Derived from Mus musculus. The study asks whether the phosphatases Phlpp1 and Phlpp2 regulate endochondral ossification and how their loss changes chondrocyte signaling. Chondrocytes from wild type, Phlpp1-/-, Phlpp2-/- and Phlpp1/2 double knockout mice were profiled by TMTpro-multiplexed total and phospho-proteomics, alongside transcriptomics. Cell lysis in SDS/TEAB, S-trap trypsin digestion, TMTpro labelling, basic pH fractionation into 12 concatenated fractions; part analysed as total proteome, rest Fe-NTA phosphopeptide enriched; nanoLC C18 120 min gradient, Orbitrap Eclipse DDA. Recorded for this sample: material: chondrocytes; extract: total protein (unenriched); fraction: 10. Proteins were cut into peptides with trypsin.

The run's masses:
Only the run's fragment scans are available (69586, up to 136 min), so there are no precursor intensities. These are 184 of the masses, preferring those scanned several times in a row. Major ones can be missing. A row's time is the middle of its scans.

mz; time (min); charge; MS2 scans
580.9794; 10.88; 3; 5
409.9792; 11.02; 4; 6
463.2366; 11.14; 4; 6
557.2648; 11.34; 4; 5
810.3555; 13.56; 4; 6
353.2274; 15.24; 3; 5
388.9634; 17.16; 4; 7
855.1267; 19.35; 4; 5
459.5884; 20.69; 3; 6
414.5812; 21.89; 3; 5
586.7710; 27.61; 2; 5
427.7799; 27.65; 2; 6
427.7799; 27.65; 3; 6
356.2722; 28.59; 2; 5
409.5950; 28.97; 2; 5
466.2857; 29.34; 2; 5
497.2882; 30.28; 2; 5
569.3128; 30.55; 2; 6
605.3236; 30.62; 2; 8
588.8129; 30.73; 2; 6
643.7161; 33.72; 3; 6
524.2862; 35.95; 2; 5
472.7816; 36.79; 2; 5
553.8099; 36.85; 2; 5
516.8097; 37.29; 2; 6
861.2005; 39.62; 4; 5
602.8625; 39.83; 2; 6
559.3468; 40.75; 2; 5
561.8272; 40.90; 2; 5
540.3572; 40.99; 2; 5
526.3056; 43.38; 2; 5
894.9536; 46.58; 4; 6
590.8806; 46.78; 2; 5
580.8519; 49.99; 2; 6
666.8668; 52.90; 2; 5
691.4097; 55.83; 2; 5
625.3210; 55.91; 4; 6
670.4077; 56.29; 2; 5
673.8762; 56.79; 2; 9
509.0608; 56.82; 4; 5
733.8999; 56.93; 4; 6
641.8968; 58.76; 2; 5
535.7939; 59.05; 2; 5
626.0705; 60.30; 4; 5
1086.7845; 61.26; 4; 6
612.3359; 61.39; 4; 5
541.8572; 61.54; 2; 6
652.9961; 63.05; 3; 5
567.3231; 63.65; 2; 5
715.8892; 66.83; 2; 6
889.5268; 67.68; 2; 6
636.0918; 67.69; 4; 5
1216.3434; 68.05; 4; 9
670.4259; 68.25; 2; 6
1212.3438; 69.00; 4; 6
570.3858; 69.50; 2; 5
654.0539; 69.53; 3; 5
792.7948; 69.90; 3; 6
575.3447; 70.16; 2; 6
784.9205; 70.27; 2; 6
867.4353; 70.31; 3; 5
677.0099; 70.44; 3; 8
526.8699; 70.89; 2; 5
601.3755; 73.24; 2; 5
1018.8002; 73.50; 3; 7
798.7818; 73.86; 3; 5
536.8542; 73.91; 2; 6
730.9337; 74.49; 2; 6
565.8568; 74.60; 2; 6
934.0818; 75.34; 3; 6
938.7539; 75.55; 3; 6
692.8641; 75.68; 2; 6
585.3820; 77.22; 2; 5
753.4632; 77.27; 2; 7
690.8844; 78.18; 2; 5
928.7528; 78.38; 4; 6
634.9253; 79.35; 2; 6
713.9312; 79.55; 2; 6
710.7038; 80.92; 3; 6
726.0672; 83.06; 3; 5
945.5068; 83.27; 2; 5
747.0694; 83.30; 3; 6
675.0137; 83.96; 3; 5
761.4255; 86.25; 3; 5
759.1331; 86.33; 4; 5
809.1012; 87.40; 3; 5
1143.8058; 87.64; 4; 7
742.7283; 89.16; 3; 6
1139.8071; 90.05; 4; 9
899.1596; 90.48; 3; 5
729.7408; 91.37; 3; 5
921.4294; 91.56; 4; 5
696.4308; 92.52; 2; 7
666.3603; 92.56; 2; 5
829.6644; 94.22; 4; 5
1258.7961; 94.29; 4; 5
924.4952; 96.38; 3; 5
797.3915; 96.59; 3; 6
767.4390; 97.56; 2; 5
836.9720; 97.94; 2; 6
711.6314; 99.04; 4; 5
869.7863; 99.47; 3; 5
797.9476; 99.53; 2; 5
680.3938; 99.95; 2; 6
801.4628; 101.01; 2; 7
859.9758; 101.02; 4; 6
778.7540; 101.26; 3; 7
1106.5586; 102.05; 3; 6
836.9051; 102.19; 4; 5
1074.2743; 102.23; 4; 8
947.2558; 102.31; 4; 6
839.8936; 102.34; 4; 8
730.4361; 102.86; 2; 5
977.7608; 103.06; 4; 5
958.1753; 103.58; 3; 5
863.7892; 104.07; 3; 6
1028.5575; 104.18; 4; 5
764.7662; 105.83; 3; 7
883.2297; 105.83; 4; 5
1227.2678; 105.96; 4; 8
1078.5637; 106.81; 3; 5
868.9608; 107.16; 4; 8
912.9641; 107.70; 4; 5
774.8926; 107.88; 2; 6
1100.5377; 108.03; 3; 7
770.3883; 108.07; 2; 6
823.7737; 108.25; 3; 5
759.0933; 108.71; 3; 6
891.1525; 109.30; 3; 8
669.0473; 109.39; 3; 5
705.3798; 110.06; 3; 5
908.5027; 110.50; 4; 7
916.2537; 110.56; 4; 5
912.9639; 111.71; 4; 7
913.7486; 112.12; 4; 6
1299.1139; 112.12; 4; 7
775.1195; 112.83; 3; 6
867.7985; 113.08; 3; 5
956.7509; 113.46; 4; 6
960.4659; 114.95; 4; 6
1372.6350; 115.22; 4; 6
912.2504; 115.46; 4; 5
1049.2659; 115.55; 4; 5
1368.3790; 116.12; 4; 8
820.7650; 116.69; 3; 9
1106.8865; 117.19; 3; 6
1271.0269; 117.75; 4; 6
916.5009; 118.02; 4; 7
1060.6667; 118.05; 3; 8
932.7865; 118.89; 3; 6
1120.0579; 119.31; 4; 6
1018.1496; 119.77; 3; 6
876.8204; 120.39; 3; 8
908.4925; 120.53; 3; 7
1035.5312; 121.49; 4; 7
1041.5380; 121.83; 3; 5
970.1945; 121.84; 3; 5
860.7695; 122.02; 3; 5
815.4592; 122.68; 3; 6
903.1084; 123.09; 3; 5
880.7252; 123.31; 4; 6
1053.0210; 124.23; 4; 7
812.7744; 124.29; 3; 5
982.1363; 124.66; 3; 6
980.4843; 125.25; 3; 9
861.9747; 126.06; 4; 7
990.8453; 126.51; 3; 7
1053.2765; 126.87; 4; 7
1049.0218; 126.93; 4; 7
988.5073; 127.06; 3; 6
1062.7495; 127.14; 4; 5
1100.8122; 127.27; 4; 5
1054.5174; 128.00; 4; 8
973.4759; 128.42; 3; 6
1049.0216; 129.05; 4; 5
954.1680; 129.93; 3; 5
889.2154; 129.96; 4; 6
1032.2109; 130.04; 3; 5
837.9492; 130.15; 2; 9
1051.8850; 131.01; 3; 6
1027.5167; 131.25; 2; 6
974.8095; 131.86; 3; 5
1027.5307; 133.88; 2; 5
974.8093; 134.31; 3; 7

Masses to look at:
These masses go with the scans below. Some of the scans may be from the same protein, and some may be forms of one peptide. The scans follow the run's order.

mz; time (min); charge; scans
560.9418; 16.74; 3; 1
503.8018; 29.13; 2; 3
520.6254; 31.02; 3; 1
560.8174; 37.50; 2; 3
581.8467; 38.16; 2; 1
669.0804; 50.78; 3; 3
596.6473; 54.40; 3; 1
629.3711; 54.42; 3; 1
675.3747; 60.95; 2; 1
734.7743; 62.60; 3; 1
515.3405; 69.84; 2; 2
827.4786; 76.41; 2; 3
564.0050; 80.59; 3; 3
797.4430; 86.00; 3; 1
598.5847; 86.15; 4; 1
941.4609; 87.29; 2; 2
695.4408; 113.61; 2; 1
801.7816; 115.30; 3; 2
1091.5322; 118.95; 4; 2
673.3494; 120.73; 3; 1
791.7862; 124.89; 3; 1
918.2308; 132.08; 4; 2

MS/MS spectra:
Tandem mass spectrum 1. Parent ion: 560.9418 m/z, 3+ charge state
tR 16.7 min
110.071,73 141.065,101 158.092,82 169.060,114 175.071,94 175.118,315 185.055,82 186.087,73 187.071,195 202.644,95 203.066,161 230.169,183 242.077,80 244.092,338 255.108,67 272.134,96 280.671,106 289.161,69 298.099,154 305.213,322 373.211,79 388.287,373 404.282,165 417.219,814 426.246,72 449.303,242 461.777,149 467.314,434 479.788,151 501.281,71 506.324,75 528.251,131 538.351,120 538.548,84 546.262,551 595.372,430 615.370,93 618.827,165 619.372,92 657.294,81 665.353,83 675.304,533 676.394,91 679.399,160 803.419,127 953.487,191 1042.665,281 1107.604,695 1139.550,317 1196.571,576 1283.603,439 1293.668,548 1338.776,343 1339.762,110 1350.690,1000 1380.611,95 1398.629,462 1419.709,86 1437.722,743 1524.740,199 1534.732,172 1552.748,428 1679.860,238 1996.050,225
ID: GADSGGEK(+304.21)EEGANR, 99%
From: Protein PBDC1 (Pbdc1, Q9D0B6)
Ion assignments:
175.118  y1
289.161  y2
417.219  y4
546.262  y5
675.304  y6
1107.604  y7
618.827  y8²⁺
1293.668  y9
1350.690  y10
1437.722  y11
1552.748  y12
244.092  b3
158.092  y1-NH3
272.134  y2-NH3
528.251  y5-H2O
657.294  y6-H2O
1419.709  y11-H2O
1534.732  y12-H2O
175.071  internal DS-CO
185.055  internal DS-H2O
186.087  internal AN
187.071  internal AD
203.066  internal DS
619.372  internal GEK(+304.21)
676.394  internal GGEK(+304.21)
305.213  intact tag

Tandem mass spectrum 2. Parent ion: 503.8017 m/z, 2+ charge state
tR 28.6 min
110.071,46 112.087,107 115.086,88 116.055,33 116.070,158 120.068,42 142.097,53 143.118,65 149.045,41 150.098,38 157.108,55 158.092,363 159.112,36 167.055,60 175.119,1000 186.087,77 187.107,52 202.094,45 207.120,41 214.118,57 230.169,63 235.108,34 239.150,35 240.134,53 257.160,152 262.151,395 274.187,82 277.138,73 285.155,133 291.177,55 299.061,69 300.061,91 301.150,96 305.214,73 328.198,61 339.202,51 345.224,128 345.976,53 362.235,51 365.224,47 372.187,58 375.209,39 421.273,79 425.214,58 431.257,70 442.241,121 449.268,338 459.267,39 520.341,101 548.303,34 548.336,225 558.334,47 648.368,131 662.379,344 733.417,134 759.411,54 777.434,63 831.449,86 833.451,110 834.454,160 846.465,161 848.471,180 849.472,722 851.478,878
ID: (+304.21)-GSVNAVR, 99%
From: Mitochondrial import inner membrane translocase subunit Tim17-B (Timm17b, Q9Z0V7)
Ion assignments:
175.119  y1
274.187  y2
345.224  y3
459.267  y4
558.334  y5
362.235  b1
449.268  b2
548.336  b3
662.379  b4
733.417  b5
157.108  y1-H2O
158.092  y1-NH3
257.160  y2-NH3
328.198  y3-NH3
442.241  y4-NH3
431.257  b2-H2O
421.273  a2
520.341  a3
285.155  internal VNA
301.150  internal SVN
372.187  internal SVNA
112.087  R-NH3 immonium
305.214  intact tag

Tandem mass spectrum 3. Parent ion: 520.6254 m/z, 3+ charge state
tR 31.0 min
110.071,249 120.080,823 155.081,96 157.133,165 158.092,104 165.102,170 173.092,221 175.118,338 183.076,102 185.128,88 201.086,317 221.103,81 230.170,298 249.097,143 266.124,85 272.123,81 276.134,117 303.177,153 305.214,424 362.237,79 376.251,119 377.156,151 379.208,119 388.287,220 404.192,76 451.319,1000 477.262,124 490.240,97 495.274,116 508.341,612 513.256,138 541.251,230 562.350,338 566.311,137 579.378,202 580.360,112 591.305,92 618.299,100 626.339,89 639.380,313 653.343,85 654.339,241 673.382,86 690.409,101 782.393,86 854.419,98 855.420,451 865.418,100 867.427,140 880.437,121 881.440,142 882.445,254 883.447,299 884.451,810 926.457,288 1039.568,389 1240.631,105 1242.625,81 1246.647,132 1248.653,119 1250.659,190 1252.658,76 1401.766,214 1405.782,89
ID: FQQHIQAQQK(+304.21), 99%
From: Serine/threonine-protein kinase TAO1 (Taok1, Q5F2E8)
Ion assignments:
451.319  y1
579.378  y2
276.134  b2
404.192  b3
541.251  b4
654.339  b5
782.393  b6
562.350  y2-NH3
690.409  y3-NH3
513.256  a4
626.339  a5
379.208  internal QHI
110.071  H immonium
120.080  F immonium
305.214  intact tag

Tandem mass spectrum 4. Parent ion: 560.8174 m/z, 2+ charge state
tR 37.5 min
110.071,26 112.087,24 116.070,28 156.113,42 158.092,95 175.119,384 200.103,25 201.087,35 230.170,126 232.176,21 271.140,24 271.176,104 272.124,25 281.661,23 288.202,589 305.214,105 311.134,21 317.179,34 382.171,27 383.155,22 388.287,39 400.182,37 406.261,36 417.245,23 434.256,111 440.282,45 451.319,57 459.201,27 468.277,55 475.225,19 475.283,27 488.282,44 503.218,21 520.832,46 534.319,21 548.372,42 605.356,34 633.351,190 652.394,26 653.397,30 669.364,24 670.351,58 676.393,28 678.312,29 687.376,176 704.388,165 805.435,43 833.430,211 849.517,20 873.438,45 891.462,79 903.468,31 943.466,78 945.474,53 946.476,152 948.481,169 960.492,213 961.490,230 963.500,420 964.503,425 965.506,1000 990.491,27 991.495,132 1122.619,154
ID: (+304.21)-EQAAELR, 95%
From: 26S proteasome non-ATPase regulatory subunit 5 (Psmd5, Q8BJY1)
Ion assignments:
175.119  y1
288.202  y2
417.245  y3
488.282  y4
687.376  y6
434.256  b1
633.351  b3
704.388  b4
833.430  b5
158.092  y1-NH3
271.176  y2-NH3
669.364  y6-H2O
670.351  y6-NH3
406.261  a1
534.319  a2
605.356  a3
676.393  a4
805.435  a5
271.140  internal QAA
272.124  internal AAE
400.182  internal QAAE
112.087  R-NH3 immonium
305.214  intact tag

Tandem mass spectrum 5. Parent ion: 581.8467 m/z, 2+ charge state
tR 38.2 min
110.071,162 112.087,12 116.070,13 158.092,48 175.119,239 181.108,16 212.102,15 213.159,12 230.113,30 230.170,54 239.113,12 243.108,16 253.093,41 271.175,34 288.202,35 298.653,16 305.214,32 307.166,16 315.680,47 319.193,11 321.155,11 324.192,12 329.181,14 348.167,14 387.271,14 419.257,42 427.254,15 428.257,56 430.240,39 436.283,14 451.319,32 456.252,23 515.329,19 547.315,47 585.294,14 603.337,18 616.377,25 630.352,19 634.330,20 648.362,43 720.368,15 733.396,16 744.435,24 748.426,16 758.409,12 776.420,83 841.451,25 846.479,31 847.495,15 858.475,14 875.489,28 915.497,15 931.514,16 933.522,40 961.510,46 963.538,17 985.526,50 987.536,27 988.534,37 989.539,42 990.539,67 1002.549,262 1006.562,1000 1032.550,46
ID: (+304.21)-NQTQVLR, 99%
From: FAS-associated factor 2 (Faf2, Q3TDN2)
Ion assignments:
175.119  y1
288.202  y2
387.271  y3
515.329  y4
616.377  y5
744.435  y6
419.257  b1
547.315  b2
648.362  b3
776.420  b4
875.489  b5
158.092  y1-NH3
271.175  y2-NH3
630.352  b3-H2O
758.409  b4-H2O
748.426  a4
847.495  a5
329.181  internal TQV
112.087  R-NH3 immonium
305.214  intact tag

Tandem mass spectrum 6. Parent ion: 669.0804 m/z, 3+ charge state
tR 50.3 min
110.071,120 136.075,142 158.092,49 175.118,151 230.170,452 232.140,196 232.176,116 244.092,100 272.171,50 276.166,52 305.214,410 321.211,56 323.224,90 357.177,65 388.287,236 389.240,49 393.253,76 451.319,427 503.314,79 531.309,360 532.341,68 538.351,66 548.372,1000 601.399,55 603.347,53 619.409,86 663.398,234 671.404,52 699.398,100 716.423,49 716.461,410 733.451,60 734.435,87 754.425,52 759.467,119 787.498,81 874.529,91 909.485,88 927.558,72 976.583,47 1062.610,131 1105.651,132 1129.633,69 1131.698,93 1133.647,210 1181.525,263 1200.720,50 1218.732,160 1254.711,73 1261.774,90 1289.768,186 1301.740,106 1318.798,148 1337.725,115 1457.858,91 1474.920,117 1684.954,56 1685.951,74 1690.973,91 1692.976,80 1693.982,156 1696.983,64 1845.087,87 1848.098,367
ID: (+304.21)-PEPAK(+304.21)SAPAPK(+304.21), 99%
From: Histone H2B type 1-C/E/G (H2bc4, Q6ZWY9) (or a close relative)
Ion assignments:
451.319  y1
548.372  y2
619.409  y3
716.461  y4
787.498  y5
874.529  y6
1474.920  y9
531.309  b2
699.398  b4
1131.698  b5
1218.732  b6
1289.768  b7
1457.858  b9
601.399  y3-H2O
1200.720  b6-H2O
503.314  a2
671.404  a4
1261.774  a7
663.398  precursor-NH3³⁺
759.467  internal PAK(+304.21)SA
305.214  intact tag

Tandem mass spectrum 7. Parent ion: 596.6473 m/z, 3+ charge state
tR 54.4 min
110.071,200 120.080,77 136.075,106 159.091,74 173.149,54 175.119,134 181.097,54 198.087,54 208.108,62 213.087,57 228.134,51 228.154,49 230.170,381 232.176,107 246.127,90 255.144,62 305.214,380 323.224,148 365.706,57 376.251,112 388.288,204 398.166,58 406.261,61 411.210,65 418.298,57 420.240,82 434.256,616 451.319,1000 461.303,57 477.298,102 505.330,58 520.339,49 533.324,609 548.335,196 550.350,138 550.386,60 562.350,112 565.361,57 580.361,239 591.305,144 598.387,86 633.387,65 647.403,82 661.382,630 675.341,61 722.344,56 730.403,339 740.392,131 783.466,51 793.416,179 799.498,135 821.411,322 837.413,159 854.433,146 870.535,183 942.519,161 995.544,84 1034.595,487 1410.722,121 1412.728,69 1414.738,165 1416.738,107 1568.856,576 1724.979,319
ID: (+304.21)-EVQC(+57.02)INC(+57.02)EK(+304.21), 99%
From: RING finger and CHY zinc finger domain-containing protein 1 (Rchy1, Q9CR50)
Ion assignments:
451.319  y1
580.361  y2
740.392  y3
854.433  y4
434.256  b1
533.324  b2
661.382  b3
821.411  b4
562.350  y2-H2O
837.413  y4-NH3
406.261  a1
505.330  a2
633.387  a3
793.416  a4
305.214  intact tag

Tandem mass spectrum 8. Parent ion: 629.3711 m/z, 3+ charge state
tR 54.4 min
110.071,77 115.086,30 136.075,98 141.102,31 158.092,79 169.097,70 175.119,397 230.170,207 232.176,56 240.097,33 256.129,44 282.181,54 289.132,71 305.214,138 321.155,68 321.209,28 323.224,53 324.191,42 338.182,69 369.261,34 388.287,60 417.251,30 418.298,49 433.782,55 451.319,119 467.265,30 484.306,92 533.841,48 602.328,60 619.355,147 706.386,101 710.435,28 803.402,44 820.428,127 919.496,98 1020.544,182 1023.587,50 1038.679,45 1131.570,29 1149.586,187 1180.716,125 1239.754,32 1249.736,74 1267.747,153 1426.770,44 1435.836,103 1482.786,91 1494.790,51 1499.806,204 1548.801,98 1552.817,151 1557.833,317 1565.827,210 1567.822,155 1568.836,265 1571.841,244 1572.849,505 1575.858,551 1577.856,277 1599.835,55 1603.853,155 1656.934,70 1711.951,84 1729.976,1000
ID: (+304.21)-K(+304.21)ETVNSPAIYR, 99%
From: Probable U3 small nucleolar RNA-associated protein 11 (Utp11, Q9CZJ1)
Ion assignments:
175.119  y1
338.182  y2
619.355  y5
706.386  y6
820.428  y7
919.496  y8
1020.544  y9
1149.586  y10
369.261  b1²⁺
433.782  b2²⁺
484.306  b3²⁺
533.841  b4²⁺
1180.716  b5
1267.747  b6
1435.836  b8
158.092  y1-NH3
321.155  y2-NH3
602.328  y5-NH3
803.402  y7-NH3
1131.570  y10-H2O
1249.736  b6-H2O
1239.754  a6
256.129  internal SPA
282.181  internal PAI
136.075  Y immonium
305.214  intact tag

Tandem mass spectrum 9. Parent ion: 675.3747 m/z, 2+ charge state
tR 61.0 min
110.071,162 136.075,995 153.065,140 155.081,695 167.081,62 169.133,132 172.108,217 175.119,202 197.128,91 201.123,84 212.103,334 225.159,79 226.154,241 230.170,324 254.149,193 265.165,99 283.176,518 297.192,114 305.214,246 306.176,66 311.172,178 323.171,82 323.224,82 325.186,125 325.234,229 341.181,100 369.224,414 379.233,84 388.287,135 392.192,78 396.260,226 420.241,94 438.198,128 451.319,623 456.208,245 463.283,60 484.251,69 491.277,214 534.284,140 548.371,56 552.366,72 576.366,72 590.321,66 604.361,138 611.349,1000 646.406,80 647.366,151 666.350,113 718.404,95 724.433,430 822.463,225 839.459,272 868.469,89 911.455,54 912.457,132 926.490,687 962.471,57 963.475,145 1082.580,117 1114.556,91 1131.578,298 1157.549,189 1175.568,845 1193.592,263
ID: LGPGVSDIC(+57.02)K(+304.21), 99%
From: Prosaposin (Psap, Q61207)
Ion assignments:
451.319  y1
611.349  y2
724.433  y3
839.459  y4
926.490  y5
1082.580  y7
590.321  y8²⁺
325.186  b4
297.192  a4
212.103  internal GPG
254.149  internal PGV
311.172  internal GPGV
341.181  internal PGVS
456.208  internal PGVSD
305.214  intact tag

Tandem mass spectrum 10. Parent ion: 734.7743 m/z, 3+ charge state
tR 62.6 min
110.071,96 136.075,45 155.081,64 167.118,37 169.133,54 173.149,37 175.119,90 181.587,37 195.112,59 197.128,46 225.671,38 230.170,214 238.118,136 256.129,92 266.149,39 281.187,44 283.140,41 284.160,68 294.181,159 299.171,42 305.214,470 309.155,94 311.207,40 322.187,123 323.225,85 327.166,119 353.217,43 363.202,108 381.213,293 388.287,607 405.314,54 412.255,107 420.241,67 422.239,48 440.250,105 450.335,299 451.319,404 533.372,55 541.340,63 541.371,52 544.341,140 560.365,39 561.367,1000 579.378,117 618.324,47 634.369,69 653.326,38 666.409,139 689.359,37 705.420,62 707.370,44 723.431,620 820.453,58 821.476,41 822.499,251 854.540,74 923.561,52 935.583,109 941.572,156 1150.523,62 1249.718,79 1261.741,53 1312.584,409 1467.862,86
ID: no peptide assigned

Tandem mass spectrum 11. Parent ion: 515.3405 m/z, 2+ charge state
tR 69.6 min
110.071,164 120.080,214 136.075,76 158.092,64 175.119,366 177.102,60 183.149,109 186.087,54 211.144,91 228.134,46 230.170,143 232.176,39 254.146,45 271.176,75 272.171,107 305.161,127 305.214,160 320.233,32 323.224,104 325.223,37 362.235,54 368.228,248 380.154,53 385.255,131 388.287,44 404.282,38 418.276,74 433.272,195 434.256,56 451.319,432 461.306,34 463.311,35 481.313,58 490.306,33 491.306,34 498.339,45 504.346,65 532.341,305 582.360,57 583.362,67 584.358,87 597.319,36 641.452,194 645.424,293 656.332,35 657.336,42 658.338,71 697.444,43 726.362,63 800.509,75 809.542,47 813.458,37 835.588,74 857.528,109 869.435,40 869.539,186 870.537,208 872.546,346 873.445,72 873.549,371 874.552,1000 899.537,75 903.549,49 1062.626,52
ID: (+304.21)-GAVLPIR, 98%
From: S-adenosylmethionine synthase isoform type-2 (Mat2a, Q3THS6)
Ion assignments:
175.119  y1
385.255  y3
498.339  y4
362.235  b1
433.272  b2
532.341  b3
645.424  b4
158.092  y1-NH3
271.176  y2-NH3
368.228  y3-NH3
481.313  y4-NH3
504.346  a3
305.214  intact tag

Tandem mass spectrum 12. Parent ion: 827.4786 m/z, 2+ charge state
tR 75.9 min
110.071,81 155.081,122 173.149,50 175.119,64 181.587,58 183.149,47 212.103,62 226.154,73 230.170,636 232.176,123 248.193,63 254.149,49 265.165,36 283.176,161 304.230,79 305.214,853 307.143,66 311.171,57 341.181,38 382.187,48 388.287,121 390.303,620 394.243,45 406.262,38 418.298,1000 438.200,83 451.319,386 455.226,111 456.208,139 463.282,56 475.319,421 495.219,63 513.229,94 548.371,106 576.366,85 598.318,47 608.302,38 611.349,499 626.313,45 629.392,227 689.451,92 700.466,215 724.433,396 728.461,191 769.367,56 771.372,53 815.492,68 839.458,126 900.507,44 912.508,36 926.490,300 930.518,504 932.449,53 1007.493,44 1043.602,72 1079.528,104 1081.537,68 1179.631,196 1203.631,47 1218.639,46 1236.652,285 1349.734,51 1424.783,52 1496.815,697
Compared with scan 9, this peptide measures about 304.21 Da heavier. Recurring here: that scan's y1, y2, y3, y4 and y5. Moved by the same mass: scan 9's b4 to 629.392.
ID: (+304.21)-LGPGVSDIC(+57.02)K(+304.21), 99%
From: Prosaposin (Psap, Q61207)
Ion assignments:
451.319  y1
611.349  y2
724.433  y3
839.458  y4
926.490  y5
1179.631  y8
1236.652  y9
418.298  b1
475.319  b2
629.392  b4
728.461  b5
815.492  b6
930.518  b7
1043.602  b8
1203.631  b9
1218.639  y9-H2O
912.508  b7-H2O
390.303  a1
700.466  a5
155.081  internal GP
212.103  internal GPG
254.149  internal PGV
311.171  internal GPGV
341.181  internal PGVS
456.208  internal PGVSD
305.214  intact tag

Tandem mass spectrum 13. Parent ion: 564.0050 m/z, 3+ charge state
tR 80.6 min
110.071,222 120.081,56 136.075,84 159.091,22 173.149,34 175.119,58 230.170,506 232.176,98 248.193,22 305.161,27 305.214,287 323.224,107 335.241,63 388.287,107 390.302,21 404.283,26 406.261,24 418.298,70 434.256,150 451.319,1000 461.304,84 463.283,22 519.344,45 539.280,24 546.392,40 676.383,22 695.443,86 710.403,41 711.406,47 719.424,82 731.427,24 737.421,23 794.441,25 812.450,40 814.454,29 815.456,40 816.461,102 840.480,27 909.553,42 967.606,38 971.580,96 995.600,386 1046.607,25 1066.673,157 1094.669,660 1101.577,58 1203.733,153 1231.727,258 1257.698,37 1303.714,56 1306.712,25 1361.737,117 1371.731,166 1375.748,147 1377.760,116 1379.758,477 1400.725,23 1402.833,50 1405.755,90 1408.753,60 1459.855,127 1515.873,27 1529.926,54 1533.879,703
ID: no peptide assigned

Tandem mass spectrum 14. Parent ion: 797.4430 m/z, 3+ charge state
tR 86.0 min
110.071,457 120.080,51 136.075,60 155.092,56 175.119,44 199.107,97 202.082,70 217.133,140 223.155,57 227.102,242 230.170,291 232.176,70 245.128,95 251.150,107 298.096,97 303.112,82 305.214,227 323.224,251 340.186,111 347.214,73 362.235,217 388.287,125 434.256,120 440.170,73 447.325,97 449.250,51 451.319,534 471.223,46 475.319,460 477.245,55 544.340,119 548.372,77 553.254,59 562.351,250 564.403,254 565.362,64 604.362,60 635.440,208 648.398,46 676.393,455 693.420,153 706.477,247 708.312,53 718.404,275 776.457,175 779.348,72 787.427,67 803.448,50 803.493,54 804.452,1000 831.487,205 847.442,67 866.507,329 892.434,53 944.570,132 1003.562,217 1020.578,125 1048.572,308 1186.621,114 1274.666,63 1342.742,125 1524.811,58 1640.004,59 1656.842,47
ID: (+304.21)-GISNQPFPELHC(+57.02)AALK(+304.21), 99%
From: 26S proteasome non-ATPase regulatory subunit 5 (Psmd5, Q8BJY1)
Ion assignments:
451.319  y1
564.403  y2
635.440  y3
706.477  y4
866.507  y5
1003.562  y6
1342.742  y9
362.235  b1
475.319  b2
562.351  b3
676.393  b4
804.452  b5
1048.572  b7
1274.666  b9
1524.811  b11
544.340  b3-H2O
787.427  b5-NH3
447.325  a2
648.398  a4
776.457  a5
1020.578  a7
199.107  internal PE-CO
202.082  internal SN
217.133  internal PF-CO
223.155  internal LH-CO
227.102  internal PE
245.128  internal PF
251.150  internal LH
298.096  internal HC(+57.02)
303.112  internal C(+57.02)AA
340.186  internal PEL
440.170  internal HC(+57.02)AA
471.223  internal PFPE
477.245  internal PELH
708.312  internal PELHC(+57.02)A
110.071  H immonium
120.080  F immonium
305.214  intact tag

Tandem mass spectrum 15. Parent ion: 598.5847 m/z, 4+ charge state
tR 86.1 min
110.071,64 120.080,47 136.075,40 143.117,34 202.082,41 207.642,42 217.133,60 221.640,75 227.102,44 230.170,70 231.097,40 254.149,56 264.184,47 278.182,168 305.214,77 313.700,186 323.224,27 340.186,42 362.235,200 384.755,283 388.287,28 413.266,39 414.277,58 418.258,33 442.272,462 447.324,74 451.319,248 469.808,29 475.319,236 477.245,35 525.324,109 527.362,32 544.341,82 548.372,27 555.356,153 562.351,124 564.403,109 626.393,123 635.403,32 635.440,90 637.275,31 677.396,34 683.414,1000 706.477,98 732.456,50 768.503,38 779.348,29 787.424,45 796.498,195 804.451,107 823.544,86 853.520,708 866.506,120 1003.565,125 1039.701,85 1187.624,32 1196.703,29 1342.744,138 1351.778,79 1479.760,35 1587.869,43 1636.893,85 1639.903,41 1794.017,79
ID: (+304.21)-GISNQPFPELHC(+57.02)AALK(+304.21) with an M+1 precursor, 99%
From: 26S proteasome non-ATPase regulatory subunit 5 (Psmd5, Q8BJY1)
Ion assignments:
451.319  y1
564.403  y2
635.440  y3
706.477  y4
866.506  y5
1003.565  y6
1342.744  y9
362.235  b1
475.319  b2
562.351  b3
804.451  b5
544.341  b3-H2O
787.424  b5-NH3
447.324  a2
340.186  internal PEL
477.245  internal PELH
637.275  internal PELHC(+57.02)
110.071  H immonium
120.080  F immonium
305.214  intact tag

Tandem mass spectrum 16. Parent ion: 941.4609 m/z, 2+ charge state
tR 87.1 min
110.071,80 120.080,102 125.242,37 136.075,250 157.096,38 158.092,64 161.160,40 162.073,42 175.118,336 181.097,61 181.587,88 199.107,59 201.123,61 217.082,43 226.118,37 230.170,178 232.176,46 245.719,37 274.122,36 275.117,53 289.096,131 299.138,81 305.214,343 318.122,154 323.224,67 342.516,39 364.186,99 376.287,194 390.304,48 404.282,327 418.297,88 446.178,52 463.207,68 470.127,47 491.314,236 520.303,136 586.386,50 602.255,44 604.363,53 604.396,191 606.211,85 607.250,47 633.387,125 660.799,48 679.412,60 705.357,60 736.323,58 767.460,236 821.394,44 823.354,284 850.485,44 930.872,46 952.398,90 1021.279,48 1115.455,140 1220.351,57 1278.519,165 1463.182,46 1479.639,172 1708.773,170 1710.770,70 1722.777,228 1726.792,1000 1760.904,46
ID: (+304.21)-VSLYYESLC(+57.02)GAC(+57.02)R, 99%
From: Gamma-interferon-inducible lysosomal thiol reductase (Ifi30, Q9ESY9)
Ion assignments:
175.118  y1
463.207  y4
736.323  y6
823.354  y7
952.398  y8
1115.455  y9
1278.519  y10
404.282  b1
491.314  b2
604.396  b3
767.460  b4
158.092  y1-NH3
318.122  y2-NH3
446.178  y4-NH3
606.211  y5-NH3
586.386  b3-H2O
376.287  a1
289.096  internal C(+57.02)GA
364.186  internal SLY
136.075  Y immonium
305.214  intact tag

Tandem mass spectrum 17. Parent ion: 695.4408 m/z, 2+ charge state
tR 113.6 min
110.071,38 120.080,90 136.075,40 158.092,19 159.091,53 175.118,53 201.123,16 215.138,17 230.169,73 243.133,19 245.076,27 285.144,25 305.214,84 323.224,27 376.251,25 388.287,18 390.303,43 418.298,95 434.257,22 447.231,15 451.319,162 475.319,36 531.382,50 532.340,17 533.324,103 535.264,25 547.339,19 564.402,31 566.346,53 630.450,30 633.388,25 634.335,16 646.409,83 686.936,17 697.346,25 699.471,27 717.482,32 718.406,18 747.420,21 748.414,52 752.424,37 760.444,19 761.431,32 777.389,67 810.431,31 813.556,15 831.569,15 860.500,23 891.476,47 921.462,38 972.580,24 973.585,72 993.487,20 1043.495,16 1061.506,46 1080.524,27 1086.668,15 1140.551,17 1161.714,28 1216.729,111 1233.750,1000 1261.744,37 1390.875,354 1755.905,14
ID: not identified
Some peaks fit a peptide that may have been co-isolated: (+304.21)-GLGTDEDSLIEIIC(+57.02)SR, 3+, precursor 694.69. Ions: y1 175.118, b2 475.319, b3 532.340, y4 535.264, b4 633.388, b5 748.414, y6 777.389

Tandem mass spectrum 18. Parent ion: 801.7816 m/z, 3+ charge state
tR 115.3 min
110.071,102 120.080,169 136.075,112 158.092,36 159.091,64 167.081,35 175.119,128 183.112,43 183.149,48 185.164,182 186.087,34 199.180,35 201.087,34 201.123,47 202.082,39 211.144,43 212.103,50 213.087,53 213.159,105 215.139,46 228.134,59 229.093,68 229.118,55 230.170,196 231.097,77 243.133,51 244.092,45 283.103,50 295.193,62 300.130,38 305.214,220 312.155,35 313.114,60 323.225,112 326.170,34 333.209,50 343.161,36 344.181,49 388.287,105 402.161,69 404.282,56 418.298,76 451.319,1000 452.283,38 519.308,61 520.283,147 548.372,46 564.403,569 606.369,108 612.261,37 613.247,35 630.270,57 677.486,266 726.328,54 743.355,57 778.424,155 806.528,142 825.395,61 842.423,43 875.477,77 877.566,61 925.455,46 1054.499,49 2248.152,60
ID: IVENSEAVTEILNNAELLK(+304.21), 90%
From: 26S proteasome non-ATPase regulatory subunit 5 (Psmd5, Q8BJY1)
Ion assignments:
451.319  y1
564.403  y2
677.486  y3
806.528  y4
877.566  y5
213.159  b2
743.355  b7
842.423  b8
726.328  b7-NH3
825.395  b8-NH3
925.455  b9-H2O
1054.499  b10-H2O
185.164  a2
158.092  internal NA-CO
183.112  internal VT-H2O
186.087  internal NA
201.087  internal EA
201.123  internal VT
202.082  internal NS
213.087  internal TE-H2O
215.139  internal EI-CO
228.134  internal LN
229.093  internal NN
229.118  internal VE
231.097  internal TE
243.133  internal EI
244.092  internal EN
300.130  internal NNA
326.170  internal TEI-H2O
343.161  internal VEN
344.181  internal TEI
402.161  internal NSEA
305.214  intact tag

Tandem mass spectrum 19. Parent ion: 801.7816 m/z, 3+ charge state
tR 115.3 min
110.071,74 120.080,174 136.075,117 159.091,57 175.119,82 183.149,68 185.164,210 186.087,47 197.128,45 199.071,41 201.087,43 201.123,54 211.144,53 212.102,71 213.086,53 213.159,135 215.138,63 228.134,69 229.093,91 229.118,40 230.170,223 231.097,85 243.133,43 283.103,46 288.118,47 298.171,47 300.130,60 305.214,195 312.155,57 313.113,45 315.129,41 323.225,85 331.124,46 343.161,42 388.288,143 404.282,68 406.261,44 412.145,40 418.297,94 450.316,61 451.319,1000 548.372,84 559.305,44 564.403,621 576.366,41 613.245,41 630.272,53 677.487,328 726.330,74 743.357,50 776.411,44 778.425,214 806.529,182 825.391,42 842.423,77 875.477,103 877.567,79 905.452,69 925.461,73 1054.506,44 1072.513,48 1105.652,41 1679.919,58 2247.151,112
Same precursor as scan 18 and at about the same time. Shared peaks include scan 18's b2, b7, b8, y1, y2, y3, y4 and y5.
ID: IVENSEAVTEILNNAELLK(+304.21), 99%
From: 26S proteasome non-ATPase regulatory subunit 5 (Psmd5, Q8BJY1)
Ion assignments:
451.319  y1
564.403  y2
677.487  y3
806.529  y4
877.567  y5
1105.652  y7
213.159  b2
743.357  b7
842.423  b8
1072.513  b10
726.330  b7-NH3
825.391  b8-NH3
925.461  b9-H2O
1054.506  b10-H2O
185.164  a2
186.087  internal NA
201.087  internal EA
201.123  internal VT
213.086  internal TE-H2O
215.138  internal EI-CO
228.134  internal LN
229.093  internal NN
229.118  internal VE
231.097  internal TE
243.133  internal EI
288.118  internal SEA
300.130  internal NNA
313.113  internal ENS-H2O
315.129  internal NAE
331.124  internal ENS
343.161  internal VEN
305.214  intact tag

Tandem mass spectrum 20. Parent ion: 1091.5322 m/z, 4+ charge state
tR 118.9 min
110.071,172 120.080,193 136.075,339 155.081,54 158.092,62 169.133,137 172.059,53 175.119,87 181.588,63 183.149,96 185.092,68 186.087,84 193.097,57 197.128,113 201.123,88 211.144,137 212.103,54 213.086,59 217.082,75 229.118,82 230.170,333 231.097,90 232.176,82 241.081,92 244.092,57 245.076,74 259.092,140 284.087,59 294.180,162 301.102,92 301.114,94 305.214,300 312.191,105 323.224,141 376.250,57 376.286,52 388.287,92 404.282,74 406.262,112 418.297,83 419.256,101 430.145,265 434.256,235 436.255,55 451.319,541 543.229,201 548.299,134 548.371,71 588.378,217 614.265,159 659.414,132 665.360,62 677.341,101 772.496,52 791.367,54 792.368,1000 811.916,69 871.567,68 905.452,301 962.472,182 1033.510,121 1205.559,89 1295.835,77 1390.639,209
ID: (+304.21)-NEEDIGAGDQGLMFGYATDETEEC(+57.02)MPLTIVLAHK(+304.21), 90%
From: S-adenosylmethionine synthase isoform type-2 (Mat2a, Q3THS6)
Ion assignments:
451.319  y1
588.378  y2
659.414  y3
772.496  y4
871.567  y5
1295.835  y9
419.256  b1
548.299  b2
677.341  b3
792.368  b4
905.452  b5
962.472  b6
1033.510  b7
1205.559  b9
1390.639  b11
158.092  internal QG-CO
183.149  internal PL-CO
186.087  internal QG
201.123  internal DI-CO
211.144  internal PL
213.086  internal ET-H2O
217.082  internal TD
229.118  internal DI
231.097  internal ET
241.081  internal EE-H2O
244.092  internal DQ
245.076  internal ED
259.092  internal EE
294.180  internal PLT-H2O
301.114  internal GDQ
312.191  internal PLT
110.071  H immonium
120.080  F immonium
136.075  Y immonium
305.214  intact tag

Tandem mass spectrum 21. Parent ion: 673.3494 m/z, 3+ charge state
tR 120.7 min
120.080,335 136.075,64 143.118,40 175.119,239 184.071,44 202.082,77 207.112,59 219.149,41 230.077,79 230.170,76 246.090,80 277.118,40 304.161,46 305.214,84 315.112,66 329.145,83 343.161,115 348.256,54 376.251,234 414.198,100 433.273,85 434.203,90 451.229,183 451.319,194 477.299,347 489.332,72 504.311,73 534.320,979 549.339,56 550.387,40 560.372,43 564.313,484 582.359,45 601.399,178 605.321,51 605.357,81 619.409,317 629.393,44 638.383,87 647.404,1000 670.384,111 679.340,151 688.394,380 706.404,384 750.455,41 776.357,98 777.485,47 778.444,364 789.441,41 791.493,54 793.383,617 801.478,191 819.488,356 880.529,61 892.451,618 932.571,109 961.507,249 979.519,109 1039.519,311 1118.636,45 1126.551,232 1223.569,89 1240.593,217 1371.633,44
ID: (+304.21)-ATGIMNSFVNDIFER, 99%
From: a variant or close relative of Histone H2B type 1-C/E/G (H2bc4, Q6ZWY9)
Ion assignments:
175.119  y1
304.161  y2
451.229  y3
564.313  y4
679.340  y5
793.383  y6
892.451  y7
1039.519  y8
1126.551  y9
1240.593  y10
1371.633  y11
376.251  b1
477.299  b2
534.320  b3
647.404  b4
778.444  b5
979.519  b7
434.203  y3-NH3
776.357  y6-NH3
1223.569  y10-NH3
629.393  b4-H2O
961.507  b7-H2O
348.256  a1
619.409  a4
750.455  a5
184.071  internal NS-H2O
202.082  internal NS
230.077  internal ND
246.090  internal MN
277.118  internal FE
329.145  internal VND
343.161  internal NDI
120.080  F immonium
305.214  intact tag

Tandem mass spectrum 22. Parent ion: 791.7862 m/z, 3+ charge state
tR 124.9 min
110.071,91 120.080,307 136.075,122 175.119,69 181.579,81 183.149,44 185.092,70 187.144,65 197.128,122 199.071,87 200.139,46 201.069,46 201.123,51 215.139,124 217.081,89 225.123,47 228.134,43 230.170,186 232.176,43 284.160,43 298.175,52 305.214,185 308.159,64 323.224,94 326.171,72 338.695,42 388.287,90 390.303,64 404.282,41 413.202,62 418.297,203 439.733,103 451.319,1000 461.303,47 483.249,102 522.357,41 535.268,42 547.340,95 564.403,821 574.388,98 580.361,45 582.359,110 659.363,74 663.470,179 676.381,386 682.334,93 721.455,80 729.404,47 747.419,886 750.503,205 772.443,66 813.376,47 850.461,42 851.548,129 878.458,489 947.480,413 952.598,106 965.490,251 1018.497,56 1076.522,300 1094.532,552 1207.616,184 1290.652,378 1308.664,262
ID: (+304.21)-LEEAMSELTLTTSVLK(+304.21), 99%
From: Tetratricopeptide repeat protein 7A (Ttc7a, Q8BGB2)
Ion assignments:
451.319  y1
564.403  y2
663.470  y3
750.503  y4
851.548  y5
952.598  y6
418.297  b1
547.340  b2
676.381  b3
747.419  b4
878.458  b5
965.490  b6
1094.532  b7
1207.616  b8
1308.664  b9
729.404  b4-H2O
947.480  b6-H2O
1076.522  b7-H2O
1290.652  b9-H2O
390.303  a1
850.461  a5
187.144  internal LT-CO
197.128  internal LT-H2O
199.071  internal SE-H2O
215.139  internal LT
217.081  internal SE
305.214  intact tag

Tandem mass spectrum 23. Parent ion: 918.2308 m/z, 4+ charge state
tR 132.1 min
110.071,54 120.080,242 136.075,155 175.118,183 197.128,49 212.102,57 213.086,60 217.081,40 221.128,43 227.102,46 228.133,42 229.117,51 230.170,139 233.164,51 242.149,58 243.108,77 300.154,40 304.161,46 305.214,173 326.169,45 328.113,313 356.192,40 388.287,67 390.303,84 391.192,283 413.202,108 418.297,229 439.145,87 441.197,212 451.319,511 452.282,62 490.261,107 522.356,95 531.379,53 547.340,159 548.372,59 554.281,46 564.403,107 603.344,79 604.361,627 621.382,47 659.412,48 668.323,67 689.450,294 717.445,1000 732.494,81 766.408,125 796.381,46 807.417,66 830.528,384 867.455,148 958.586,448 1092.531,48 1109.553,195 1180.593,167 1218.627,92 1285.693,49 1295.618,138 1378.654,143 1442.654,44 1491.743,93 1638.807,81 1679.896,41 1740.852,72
ID: (+304.21)-LEGLIQPDDLINQLTFIM(+15.99)DANQTYLVSER, 99%
From: FAS-associated factor 2 (Faf2, Q3TDN2)
Ion assignments:
175.118  y1
304.161  y2
391.192  y3
490.261  y4
603.344  y5
766.408  y6
867.455  y7
1109.553  y9
1180.593  y10
1295.618  y11
1442.654  y12
418.297  b1
547.340  b2
604.361  b3
717.445  b4
830.528  b5
958.586  b6
1285.693  b9
1092.531  y9-NH3
1378.654  y12-CH4SO
1491.743  y13-CH4SO
1638.807  y14-CH4SO
390.303  a1
689.450  a4
213.086  internal PD
217.081  internal SE
228.133  internal IN
229.117  internal DL
242.149  internal IQ
243.108  internal NQ
300.154  internal EGL
328.113  internal PDD
356.192  internal INQ
441.197  internal PDDL
452.282  internal LIQP
554.281  internal PDDLI
668.323  internal PDDLIN
120.080  F immonium
136.075  Y immonium
305.214  intact tag

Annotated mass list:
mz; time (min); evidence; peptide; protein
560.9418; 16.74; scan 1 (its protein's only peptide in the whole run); GADSGGEK(+304.21)EEGANR; Pbdc1 (rests on one peptide)
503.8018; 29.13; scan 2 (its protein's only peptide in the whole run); (+304.21)-GSVNAVR; Timm17b (rests on one peptide)
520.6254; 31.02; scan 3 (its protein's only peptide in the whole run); FQQHIQAQQK(+304.21); Taok1 (rests on one peptide)
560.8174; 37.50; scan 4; (+304.21)-EQAAELR; Psmd5
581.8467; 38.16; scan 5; (+304.21)-NQTQVLR; Faf2
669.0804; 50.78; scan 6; (+304.21)-PEPAK(+304.21)SAPAPK(+304.21); H2bc4 (or a close relative)
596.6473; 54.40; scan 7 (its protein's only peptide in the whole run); (+304.21)-EVQC(+57.02)INC(+57.02)EK(+304.21); Rchy1 (rests on one peptide)
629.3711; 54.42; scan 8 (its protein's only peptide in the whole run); (+304.21)-K(+304.21)ETVNSPAIYR; Utp11 (rests on one peptide)
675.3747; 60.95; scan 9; LGPGVSDIC(+57.02)K(+304.21); Psap
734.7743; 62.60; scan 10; unassigned; -
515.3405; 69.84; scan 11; (+304.21)-GAVLPIR; Mat2a
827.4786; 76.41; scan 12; (+304.21)-LGPGVSDIC(+57.02)K(+304.21); Psap
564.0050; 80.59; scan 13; unassigned; -
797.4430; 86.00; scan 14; (+304.21)-GISNQPFPELHC(+57.02)AALK(+304.21); Psmd5
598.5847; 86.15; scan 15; (+304.21)-GISNQPFPELHC(+57.02)AALK(+304.21) with an M+1 precursor; Psmd5
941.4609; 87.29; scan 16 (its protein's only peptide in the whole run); (+304.21)-VSLYYESLC(+57.02)GAC(+57.02)R; Ifi30 (rests on one peptide)
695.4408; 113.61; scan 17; unassigned; -
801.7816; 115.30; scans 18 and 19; IVENSEAVTEILNNAELLK(+304.21); Psmd5
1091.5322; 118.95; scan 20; (+304.21)-NEEDIGAGDQGLMFGYATDETEEC(+57.02)MPLTIVLAHK(+304.21); Mat2a
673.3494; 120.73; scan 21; (+304.21)-ATGIMNSFVNDIFER; a variant or close relative of H2bc4
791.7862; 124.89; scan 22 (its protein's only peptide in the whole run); (+304.21)-LEEAMSELTLTTSVLK(+304.21); Ttc7a (rests on one peptide)
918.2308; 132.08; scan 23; (+304.21)-LEGLIQPDDLINQLTFIM(+15.99)DANQTYLVSER; Faf2

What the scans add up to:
- Scans 4, 14, 15, 18 and 19: 3 peptides of 26S proteasome non-ATPase regulatory subunit 5 (Psmd5, Q8BJY1). These scans cover residues 39-45, 110-128 and 401-416 of its 504 residues.
- Scans 5 and 23: 2 peptides of FAS-associated factor 2 (Faf2, Q3TDN2). These scans cover residues 249-277 and 284-290 of its 445 residues.
- Scans 6 and 21: 2 peptides of Histone H2B type 1-C/E/G (H2bc4, Q6ZWY9) or of its close relatives.
- Scans 11 and 20: 2 peptides of S-adenosylmethionine synthase isoform type-2 (Mat2a, Q3THS6). These scans cover residues 126-159 and 193-199 of its 395 residues.